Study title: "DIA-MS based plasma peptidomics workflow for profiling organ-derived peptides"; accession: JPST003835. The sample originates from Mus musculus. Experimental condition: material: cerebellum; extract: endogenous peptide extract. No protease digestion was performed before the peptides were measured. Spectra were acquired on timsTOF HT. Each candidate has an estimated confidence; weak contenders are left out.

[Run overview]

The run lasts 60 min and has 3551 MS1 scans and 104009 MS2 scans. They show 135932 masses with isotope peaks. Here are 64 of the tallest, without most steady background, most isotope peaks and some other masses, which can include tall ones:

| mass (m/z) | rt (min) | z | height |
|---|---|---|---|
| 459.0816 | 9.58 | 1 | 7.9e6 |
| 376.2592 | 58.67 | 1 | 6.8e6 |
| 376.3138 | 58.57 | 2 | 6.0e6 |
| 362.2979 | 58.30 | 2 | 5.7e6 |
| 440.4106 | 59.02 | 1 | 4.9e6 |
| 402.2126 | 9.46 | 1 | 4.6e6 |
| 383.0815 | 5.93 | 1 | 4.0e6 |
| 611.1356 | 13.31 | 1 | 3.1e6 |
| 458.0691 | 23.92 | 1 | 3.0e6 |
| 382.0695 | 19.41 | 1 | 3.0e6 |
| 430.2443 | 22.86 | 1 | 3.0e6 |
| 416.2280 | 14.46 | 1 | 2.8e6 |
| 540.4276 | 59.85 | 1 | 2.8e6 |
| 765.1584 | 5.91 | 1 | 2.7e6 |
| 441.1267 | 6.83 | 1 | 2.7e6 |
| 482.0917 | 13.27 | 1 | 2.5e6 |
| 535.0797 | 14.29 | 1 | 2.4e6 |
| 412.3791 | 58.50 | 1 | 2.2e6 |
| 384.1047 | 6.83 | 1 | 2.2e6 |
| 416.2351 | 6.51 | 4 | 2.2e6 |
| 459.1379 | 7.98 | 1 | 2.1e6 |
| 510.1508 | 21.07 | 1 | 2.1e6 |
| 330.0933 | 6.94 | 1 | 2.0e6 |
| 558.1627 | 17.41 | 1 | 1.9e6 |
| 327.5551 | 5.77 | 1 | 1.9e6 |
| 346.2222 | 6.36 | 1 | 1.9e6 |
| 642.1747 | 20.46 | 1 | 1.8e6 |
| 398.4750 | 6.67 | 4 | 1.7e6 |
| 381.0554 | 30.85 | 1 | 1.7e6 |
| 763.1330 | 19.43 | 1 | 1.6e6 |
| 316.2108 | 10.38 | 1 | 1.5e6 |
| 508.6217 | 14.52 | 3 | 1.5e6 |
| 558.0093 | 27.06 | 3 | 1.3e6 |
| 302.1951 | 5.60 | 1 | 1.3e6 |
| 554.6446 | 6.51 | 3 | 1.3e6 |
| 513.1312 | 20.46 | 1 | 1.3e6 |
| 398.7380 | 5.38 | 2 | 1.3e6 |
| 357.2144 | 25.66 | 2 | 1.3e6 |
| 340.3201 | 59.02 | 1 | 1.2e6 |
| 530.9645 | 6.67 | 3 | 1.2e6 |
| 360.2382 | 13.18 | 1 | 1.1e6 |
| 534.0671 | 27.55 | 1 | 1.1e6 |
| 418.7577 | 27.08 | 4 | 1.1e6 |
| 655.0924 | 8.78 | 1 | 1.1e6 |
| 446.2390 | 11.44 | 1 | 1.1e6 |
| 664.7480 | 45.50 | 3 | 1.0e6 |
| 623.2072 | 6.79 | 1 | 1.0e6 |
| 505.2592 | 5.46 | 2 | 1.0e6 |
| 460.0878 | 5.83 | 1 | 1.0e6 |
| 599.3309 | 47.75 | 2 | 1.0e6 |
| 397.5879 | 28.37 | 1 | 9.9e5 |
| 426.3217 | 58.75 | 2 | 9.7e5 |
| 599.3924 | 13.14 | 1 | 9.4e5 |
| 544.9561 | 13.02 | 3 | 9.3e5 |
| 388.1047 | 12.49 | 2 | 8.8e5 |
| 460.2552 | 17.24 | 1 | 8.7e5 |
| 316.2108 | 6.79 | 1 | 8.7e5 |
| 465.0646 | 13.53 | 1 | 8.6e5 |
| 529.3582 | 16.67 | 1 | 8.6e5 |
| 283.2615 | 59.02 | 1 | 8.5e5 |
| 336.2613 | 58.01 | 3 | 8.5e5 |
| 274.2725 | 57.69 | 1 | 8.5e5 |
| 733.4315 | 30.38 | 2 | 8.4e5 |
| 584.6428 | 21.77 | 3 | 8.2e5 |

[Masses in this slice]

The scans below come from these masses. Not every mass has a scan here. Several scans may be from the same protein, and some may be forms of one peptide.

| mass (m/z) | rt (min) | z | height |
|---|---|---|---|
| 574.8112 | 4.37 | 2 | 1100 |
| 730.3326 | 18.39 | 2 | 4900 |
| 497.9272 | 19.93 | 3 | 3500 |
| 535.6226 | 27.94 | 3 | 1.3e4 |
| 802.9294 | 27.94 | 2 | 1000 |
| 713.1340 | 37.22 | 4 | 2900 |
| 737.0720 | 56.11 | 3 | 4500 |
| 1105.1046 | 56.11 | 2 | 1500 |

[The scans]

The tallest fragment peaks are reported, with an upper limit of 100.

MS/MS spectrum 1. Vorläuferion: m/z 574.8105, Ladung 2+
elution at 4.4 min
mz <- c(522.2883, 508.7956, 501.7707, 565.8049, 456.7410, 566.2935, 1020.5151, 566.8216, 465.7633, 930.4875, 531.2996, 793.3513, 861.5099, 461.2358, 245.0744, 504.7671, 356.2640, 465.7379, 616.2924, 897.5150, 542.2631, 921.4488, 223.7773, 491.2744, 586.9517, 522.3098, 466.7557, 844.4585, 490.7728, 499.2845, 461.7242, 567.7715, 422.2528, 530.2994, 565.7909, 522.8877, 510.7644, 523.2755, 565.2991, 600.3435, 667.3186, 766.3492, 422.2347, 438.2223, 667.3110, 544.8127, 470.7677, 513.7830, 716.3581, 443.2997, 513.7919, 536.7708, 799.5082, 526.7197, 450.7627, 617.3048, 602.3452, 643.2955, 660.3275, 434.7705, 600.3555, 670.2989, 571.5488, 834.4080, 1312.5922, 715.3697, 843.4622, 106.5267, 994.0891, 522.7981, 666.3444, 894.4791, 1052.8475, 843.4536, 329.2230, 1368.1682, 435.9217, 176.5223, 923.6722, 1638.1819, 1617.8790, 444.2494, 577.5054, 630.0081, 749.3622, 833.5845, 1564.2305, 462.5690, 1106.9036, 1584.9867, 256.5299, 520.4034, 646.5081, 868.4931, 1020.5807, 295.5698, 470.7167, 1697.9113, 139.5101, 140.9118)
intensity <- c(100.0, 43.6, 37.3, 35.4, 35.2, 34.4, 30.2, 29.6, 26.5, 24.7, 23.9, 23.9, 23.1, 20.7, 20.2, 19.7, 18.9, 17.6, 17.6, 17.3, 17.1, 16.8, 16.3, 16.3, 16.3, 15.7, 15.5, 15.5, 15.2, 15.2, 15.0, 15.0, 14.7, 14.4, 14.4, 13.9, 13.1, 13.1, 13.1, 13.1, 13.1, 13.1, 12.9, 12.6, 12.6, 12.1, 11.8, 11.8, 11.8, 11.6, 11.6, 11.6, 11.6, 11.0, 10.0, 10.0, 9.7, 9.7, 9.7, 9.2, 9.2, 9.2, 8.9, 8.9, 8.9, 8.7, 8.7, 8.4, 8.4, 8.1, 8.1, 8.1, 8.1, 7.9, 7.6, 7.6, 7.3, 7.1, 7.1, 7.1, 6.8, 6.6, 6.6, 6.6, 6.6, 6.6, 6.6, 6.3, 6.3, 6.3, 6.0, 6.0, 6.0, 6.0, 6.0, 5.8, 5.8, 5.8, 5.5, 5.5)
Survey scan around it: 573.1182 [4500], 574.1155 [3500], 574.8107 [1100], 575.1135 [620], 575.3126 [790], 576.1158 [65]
Fragment assignments:
793.35: y(7)
921.45: y(8)
461.24: y(8)(2+)
1020.52: y(9)
510.76: y(9)(2+)
356.26: b(3)
600.34: b(5)
715.37: b(6)
843.45: b(7)
422.23: b(7)(2+)
930.49: b(8)
522.29: b(9)(2+)
456.74: b(8)-H2O(2+)
513.78: b(9)-NH3(2+)
565.80: prec-H2O(2+)
566.29: prec-NH3(2+)
Best hit: KVKEDDKSLS, 0.99

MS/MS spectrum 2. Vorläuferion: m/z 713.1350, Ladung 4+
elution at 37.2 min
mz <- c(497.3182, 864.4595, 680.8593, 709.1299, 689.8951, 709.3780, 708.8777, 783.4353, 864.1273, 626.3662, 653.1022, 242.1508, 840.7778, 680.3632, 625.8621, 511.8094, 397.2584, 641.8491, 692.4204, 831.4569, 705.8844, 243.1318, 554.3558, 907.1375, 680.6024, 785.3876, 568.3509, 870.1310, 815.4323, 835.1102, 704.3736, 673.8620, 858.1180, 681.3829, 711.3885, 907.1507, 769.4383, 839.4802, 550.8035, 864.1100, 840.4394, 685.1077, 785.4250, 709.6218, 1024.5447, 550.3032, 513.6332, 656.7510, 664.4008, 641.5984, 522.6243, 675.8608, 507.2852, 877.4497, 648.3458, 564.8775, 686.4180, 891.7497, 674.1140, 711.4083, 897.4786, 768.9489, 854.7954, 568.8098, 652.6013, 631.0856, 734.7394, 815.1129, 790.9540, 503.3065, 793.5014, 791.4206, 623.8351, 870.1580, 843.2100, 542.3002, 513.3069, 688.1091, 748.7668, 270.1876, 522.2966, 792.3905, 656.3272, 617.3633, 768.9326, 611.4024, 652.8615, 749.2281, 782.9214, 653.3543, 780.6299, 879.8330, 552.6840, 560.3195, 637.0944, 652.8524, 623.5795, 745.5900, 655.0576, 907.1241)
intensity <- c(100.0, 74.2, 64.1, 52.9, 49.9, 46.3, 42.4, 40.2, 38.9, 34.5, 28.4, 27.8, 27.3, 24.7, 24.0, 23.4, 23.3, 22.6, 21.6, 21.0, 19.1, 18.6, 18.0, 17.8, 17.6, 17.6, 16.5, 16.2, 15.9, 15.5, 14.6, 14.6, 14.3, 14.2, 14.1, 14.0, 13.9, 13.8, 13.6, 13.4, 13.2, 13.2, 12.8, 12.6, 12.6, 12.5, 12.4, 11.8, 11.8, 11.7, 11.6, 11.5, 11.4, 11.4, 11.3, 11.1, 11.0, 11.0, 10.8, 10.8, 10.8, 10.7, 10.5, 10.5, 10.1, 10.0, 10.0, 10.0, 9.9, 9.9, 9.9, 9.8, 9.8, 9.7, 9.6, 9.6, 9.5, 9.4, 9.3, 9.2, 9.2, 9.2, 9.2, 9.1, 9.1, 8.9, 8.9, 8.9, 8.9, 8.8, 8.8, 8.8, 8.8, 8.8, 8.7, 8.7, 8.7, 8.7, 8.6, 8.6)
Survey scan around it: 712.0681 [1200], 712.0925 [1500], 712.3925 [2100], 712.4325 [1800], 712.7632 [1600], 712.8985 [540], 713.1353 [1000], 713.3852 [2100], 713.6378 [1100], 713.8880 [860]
Fragment assignments:
270.19: b(2)
497.32: b(4)
793.50: b(7)
397.26: b(7)(2+)
511.81: b(9)(2+)
568.35: b(10)(2+)
625.86: b(11)(2+)
689.90: b(12)(2+)
782.92: b(13)(2+)
522.30: b(13)(3+)
839.48: b(14)(2+)
791.42: b(20)(3+)
840.44: b(21)(3+)
864.13: b(22)(3+)
242.15: y(2)-H2O
243.13: y(2)-NH3
617.36: b(11)-NH3(2+)
681.38: b(12)-NH3(2+)
708.88: prec-NH3(4+)
626.37: b(11)(2+) M+1
709.13: prec-NH3(4+) M+1
709.38: prec-NH3(4+) M+2
840.78: b(21)(3+) M+1
864.46: b(22)(3+) M+1
Best hit: LRLNPKAQTLDQWLEQHKGDFAQL, 0.99

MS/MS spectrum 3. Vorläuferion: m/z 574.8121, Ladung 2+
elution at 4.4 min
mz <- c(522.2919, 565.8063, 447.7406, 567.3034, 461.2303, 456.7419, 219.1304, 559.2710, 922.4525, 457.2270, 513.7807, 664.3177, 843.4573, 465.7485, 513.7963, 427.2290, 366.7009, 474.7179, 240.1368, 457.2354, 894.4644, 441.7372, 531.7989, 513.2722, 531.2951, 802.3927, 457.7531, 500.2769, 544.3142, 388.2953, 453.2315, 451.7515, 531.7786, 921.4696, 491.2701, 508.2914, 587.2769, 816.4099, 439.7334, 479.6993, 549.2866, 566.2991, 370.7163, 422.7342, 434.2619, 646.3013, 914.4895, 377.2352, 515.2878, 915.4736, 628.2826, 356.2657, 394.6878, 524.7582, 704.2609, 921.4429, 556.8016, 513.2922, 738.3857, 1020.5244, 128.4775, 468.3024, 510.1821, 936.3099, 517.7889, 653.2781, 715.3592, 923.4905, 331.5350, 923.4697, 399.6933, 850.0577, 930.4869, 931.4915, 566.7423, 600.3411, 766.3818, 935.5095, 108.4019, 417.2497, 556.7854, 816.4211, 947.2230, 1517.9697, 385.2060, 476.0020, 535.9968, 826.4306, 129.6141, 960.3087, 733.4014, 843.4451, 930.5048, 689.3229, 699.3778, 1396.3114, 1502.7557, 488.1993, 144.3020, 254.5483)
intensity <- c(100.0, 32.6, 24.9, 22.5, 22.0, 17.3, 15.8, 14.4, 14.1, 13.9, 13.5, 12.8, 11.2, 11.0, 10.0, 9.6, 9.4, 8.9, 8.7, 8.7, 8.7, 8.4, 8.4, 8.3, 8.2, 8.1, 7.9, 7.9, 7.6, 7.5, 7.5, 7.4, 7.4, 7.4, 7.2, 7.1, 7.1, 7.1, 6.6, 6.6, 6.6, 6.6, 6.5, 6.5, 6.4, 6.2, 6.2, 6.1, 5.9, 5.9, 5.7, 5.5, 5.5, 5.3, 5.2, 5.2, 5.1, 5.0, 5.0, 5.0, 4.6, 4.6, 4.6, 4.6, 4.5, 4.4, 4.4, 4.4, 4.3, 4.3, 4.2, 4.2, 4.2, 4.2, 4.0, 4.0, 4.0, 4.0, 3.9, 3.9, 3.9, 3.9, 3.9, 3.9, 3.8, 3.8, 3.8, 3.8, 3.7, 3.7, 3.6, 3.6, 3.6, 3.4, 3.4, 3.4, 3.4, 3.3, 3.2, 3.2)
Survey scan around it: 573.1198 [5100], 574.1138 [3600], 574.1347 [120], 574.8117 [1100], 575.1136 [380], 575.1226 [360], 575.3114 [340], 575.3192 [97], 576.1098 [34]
Same precursor as scan 1 and at about the same time. Recurring here: that scan's b(5), b(6), b(7), b(8), b(9)(2+), y(8), y(8)(2+) and y(9).
Fragment assignments:
219.13: y(2)
434.26: y(4)
549.29: y(5)
664.32: y(6)
921.44: y(8)
461.23: y(8)(2+)
1020.52: y(9)
356.27: b(3)
600.34: b(5)
715.36: b(6)
843.46: b(7)
930.49: b(8)
465.75: b(8)(2+)
522.29: b(9)(2+)
646.30: y(6)-H2O
826.43: b(7)-NH3
456.74: b(8)-H2O(2+)
457.24: b(8)-NH3(2+)
513.29: b(9)-H2O(2+)
513.78: b(9)-NH3(2+)
565.81: prec-H2O(2+)
566.30: prec-NH3(2+)
488.20: int. KEDD
931.49: b(8) M+1
Best hit: KVKEDDKSLS, 0.99

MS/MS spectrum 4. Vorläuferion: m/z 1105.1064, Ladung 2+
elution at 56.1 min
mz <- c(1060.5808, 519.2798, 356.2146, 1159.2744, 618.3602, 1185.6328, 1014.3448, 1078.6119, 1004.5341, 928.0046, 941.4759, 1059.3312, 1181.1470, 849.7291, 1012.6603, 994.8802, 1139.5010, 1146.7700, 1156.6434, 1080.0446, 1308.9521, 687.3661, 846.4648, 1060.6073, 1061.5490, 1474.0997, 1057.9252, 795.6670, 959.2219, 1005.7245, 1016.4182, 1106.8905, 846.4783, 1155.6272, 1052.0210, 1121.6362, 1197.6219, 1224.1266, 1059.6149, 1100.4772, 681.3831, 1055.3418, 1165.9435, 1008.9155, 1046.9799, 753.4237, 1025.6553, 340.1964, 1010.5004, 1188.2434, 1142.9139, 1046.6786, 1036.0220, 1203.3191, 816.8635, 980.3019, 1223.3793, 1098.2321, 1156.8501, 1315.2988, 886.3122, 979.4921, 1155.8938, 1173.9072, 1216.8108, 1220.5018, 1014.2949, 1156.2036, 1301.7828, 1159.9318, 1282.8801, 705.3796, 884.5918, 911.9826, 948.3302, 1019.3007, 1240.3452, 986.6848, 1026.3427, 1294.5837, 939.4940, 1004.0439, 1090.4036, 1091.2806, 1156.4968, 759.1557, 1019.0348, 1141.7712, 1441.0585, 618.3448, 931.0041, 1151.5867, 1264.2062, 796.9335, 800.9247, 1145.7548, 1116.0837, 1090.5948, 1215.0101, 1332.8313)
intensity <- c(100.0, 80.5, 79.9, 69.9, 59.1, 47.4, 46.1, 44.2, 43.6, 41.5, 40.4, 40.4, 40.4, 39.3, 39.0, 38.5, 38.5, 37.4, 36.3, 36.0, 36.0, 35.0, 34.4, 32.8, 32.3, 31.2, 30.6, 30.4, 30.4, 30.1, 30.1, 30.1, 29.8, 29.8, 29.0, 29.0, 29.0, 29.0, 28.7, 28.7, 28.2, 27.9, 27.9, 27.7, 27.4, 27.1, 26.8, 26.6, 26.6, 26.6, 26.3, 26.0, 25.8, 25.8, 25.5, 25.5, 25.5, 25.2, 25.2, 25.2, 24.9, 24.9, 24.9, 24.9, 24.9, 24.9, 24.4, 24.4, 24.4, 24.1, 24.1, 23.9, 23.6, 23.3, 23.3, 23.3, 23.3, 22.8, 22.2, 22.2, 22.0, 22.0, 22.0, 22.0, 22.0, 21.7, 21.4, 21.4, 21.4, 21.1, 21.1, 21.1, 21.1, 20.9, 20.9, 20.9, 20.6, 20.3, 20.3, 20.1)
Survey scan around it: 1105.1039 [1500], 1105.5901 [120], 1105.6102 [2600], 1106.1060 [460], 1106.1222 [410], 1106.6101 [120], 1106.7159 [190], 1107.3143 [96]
Fragment assignments:
356.21: b(3)
519.28: b(4)
618.34: b(5)
705.38: b(6)
939.49: b(8)
1151.59: b(10)
911.98: b(16)(2+)
1004.04: b(18)(2+)
1060.58: b(19)(2+)
1156.64: y(11)-NH3
687.37: b(6)-H2O
Best hit: [+42.0106]-SILYVSPHPDAFPSLRALIA, 0.90

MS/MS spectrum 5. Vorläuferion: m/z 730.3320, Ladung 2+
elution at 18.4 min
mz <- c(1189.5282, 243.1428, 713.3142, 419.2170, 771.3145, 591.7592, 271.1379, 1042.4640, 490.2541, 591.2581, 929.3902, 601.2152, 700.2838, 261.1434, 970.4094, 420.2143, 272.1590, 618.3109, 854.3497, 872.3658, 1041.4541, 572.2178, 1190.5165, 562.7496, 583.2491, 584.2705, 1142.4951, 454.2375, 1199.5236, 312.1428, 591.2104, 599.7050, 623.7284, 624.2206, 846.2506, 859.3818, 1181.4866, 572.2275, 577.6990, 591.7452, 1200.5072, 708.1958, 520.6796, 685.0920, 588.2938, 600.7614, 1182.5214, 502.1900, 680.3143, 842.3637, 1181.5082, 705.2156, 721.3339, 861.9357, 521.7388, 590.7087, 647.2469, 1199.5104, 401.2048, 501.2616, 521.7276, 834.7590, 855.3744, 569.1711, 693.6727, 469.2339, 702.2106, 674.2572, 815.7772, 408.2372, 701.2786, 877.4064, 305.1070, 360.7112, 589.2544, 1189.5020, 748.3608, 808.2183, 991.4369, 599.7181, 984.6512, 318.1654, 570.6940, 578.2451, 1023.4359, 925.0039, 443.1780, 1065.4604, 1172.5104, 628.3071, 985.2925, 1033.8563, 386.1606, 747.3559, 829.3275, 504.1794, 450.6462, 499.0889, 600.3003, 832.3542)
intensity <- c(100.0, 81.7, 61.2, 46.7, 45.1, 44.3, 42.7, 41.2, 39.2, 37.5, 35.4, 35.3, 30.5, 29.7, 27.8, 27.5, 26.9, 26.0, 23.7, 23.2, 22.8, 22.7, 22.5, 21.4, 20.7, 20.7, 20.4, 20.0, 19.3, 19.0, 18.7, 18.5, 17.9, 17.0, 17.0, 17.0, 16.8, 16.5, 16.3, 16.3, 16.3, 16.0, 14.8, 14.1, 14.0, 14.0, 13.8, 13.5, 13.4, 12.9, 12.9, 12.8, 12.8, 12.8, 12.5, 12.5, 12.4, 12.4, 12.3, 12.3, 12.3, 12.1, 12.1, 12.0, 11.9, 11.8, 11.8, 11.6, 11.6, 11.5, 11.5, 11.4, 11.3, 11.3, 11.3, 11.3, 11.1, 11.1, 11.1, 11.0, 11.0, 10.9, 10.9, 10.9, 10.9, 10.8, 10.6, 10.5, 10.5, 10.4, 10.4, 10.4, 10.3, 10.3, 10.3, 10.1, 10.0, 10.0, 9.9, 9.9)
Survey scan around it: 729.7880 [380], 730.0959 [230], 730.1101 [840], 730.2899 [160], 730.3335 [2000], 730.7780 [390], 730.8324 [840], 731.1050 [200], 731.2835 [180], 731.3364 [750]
Fragment assignments:
261.14: y(2)
318.17: y(3)
419.22: y(4)
490.25: y(5)
618.31: y(6)
747.36: y(7)
991.44: y(9)
1189.53: y(11)
271.14: b(4)
469.23: b(6)
584.27: b(7)
713.31: b(8)
842.36: b(9)
970.41: b(10)
1041.45: b(11)
1142.50: b(12)
1199.52: b(13)
401.20: y(4)-H2O
600.30: y(6)-H2O
859.38: y(8)-NH3
1172.51: y(11)-NH3
1023.44: b(11)-H2O
1181.51: b(13)-H2O
721.33: prec-H2O(2+)
443.18: int. PTDE
700.28: int. PTDEEQ
1182.52: b(13)-H2O M+1
Best hit: GGGVPTDEEQATGLE, 0.99

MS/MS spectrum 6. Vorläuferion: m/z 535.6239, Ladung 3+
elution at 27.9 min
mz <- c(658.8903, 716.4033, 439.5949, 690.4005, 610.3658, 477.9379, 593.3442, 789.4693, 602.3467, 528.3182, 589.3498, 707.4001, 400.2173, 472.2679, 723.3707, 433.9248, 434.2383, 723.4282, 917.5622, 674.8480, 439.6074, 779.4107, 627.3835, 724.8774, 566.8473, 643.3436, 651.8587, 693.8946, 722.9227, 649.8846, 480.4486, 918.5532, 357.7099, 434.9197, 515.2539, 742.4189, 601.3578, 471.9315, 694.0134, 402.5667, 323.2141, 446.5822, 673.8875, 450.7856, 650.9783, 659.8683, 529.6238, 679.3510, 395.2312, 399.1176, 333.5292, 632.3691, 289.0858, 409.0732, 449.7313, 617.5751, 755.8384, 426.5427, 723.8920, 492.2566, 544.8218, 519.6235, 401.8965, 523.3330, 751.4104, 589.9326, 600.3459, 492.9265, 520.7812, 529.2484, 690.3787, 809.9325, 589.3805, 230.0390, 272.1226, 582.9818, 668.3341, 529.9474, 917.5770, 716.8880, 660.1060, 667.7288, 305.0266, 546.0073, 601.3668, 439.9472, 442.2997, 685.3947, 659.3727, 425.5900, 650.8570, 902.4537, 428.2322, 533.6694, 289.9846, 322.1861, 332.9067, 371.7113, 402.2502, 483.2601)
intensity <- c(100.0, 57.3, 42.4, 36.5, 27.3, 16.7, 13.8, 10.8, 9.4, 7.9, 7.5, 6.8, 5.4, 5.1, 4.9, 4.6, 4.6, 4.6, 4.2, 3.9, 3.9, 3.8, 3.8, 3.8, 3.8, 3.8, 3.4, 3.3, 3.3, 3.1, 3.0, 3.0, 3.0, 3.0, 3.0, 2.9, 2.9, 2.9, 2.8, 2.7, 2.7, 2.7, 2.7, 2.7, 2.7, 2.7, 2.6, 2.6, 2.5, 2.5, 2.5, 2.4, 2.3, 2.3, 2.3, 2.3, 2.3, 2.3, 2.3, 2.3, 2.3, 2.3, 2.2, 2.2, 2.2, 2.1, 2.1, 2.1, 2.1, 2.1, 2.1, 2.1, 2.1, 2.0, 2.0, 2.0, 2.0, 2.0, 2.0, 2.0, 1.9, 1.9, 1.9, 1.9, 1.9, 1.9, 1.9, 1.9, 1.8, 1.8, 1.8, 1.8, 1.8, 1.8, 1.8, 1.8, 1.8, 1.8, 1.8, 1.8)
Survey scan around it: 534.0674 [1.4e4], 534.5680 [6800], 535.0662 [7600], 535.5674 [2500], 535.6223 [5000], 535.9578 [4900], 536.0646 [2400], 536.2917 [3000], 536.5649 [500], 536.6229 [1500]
Fragment assignments:
589.35: y(5)
690.40: y(6)
789.47: y(7)
917.56: y(8)
523.33: y(9)(2+)
566.85: y(10)(2+)
610.37: y(11)(2+)
658.89: y(12)(2+)
439.59: y(12)(3+)
716.40: y(13)(2+)
477.94: y(13)(3+)
289.09: b(2)
601.36: y(11)-H2O(2+)
649.88: y(12)-H2O(2+)
707.40: y(13)-H2O(2+)
529.62: prec-H2O(3+)
529.95: prec-NH3(3+)
272.12: int. PSS
400.22: int. PSSK
528.32: int. PSSKK
627.38: int. PSSKKV
Best hit: [+42.0106]-MDPSSKKVTGRLML, 0.99

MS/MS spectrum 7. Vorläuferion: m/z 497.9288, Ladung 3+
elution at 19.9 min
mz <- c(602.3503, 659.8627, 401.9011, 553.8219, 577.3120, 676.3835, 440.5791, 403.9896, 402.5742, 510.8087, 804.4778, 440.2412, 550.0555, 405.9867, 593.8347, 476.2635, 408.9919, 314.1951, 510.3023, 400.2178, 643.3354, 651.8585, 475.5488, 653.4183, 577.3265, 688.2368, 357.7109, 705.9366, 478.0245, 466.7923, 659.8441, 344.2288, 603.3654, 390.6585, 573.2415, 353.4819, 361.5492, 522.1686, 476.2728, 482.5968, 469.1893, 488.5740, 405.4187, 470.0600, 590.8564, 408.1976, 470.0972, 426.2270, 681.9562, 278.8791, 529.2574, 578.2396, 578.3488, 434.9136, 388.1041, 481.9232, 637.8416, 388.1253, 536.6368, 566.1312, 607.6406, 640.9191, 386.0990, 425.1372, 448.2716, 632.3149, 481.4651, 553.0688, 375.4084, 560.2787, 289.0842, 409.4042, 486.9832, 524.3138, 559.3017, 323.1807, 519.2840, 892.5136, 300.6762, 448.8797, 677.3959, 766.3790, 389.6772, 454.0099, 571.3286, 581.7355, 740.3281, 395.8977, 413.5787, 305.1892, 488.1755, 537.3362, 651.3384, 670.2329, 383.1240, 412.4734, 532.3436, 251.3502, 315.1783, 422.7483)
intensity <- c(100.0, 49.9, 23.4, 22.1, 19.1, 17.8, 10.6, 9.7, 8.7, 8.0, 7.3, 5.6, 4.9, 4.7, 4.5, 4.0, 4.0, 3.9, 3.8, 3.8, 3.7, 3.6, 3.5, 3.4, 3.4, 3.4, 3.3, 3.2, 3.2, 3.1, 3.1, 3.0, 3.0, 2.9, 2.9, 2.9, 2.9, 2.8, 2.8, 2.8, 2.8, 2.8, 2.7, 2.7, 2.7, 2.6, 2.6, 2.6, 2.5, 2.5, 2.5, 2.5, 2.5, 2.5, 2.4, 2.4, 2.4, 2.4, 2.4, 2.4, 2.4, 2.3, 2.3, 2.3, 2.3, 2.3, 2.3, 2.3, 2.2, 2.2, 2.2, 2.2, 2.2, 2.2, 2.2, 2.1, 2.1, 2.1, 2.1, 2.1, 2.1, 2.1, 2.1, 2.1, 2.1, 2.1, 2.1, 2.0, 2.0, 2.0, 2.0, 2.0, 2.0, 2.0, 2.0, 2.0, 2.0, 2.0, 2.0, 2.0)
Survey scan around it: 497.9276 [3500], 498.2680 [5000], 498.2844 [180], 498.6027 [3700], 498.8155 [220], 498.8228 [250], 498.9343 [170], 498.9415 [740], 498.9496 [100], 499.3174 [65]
Against scan 6, the neutral mass is about 113.09 Da lighter. Recurring here: that scan's b(2). Shifted by that mass, divided by the ion's charge: scan 6's y(5) to 476.26 (y(4) here), y(6) to 577.31 (y(5) here), y(7) to 676.38 (y(6) here), y(8) to 804.48 (y(7) here), y(9)(2+) to 466.79 (y(8)(2+) here).
Fragment assignments:
476.26: y(4)
577.31: y(5)
676.38: y(6)
804.48: y(7)
466.79: y(8)(2+)
510.30: y(9)(2+)
553.82: y(10)(2+)
602.35: y(11)(2+)
401.90: y(11)(3+)
659.86: y(12)(2+)
440.24: y(12)(3+)
289.08: b(2)
559.30: y(5)-H2O
560.28: y(5)-NH3
593.83: y(11)-NH3(2+)
651.34: y(12)-NH3(2+)
315.18: int. TGR
344.23: int. SKK
400.22: int. PSSK
Best hit: [+42.0106]-MDPSSKKVTGRLM, 0.99

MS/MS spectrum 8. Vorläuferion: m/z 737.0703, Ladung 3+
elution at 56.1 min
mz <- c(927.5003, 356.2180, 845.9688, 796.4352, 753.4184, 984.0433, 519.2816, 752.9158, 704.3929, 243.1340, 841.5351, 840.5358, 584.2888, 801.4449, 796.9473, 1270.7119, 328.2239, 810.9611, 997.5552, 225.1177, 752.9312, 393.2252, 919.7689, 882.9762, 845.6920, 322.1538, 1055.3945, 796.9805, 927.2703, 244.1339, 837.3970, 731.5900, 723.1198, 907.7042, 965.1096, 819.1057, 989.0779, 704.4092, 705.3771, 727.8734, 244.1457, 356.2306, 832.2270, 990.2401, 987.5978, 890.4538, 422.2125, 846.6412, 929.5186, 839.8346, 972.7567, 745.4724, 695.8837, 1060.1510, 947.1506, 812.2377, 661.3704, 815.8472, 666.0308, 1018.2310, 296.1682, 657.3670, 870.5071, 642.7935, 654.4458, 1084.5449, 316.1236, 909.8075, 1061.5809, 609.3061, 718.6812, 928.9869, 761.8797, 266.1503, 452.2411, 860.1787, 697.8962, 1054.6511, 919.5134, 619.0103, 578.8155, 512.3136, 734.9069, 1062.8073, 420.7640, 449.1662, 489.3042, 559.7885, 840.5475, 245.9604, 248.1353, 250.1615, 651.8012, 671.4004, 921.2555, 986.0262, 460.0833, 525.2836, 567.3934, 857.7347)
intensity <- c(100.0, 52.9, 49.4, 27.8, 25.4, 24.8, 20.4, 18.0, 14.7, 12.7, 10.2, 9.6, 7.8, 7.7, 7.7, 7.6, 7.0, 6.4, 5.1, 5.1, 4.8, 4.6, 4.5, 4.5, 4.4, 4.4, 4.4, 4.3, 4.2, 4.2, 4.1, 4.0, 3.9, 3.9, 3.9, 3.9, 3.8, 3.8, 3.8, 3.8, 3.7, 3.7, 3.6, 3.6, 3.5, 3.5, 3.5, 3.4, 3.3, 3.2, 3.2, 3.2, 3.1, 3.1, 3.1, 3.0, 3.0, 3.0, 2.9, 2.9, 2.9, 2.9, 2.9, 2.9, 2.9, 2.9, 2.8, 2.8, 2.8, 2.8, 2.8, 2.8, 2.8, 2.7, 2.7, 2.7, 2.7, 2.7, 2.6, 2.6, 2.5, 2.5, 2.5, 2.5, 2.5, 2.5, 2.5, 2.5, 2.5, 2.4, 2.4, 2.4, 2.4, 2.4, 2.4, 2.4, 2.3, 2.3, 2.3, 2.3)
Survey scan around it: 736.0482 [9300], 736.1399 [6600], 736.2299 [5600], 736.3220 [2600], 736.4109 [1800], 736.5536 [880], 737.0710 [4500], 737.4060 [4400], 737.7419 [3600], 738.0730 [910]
Same neutral mass as scan 4, at another charge and at about the same time. Shared peaks include that scan's b(3), b(4) and b(6).
Fragment assignments:
840.54: y(8)
420.76: y(8)(2+)
987.60: y(9)
1270.71: y(12)
704.39: y(13)(2+)
752.92: y(14)(2+)
796.44: y(15)(2+)
845.97: y(16)(2+)
927.50: y(17)(2+)
984.04: y(18)(2+)
243.13: b(2)
356.22: b(3)
519.28: b(4)
705.38: b(6)
578.82: y(11)-NH3(2+)
695.88: y(13)-NH3(2+)
328.22: a(3)
322.15: int. SPH
489.30: int. ILYV
753.42: y(14)(2+) M+1
841.54: y(8) M+1
Best hit: [+42.0106]-SILYVSPHPDAFPSLRALIA, 0.90

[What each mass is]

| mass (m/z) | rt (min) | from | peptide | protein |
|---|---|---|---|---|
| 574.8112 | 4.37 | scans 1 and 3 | KVKEDDKSLS | Nefh |
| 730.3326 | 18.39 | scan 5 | GGGVPTDEEQATGLE | Cox5b |
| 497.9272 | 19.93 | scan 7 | [+42.0106]-MDPSSKKVTGRLM | Slc2a1 |
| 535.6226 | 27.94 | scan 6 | [+42.0106]-MDPSSKKVTGRLML | Slc2a1 |
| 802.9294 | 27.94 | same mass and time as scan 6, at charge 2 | [+42.0106]-MDPSSKKVTGRLML | Slc2a1 |
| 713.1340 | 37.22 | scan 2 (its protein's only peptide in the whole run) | LRLNPKAQTLDQWLEQHKGDFAQL | Nmral1 (rests on one peptide) |
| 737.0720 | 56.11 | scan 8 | [+42.0106]-SILYVSPHPDAFPSLRALIA | Vars1 |
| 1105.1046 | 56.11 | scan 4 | [+42.0106]-SILYVSPHPDAFPSLRALIA | Vars1 |

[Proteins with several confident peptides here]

- Scans 6 and 7: 2 peptides of Solute carrier family 2, facilitated glucose transporter member 1 (Slc2a1, P17809). These scans cover residues 1-14 of its 492 residues.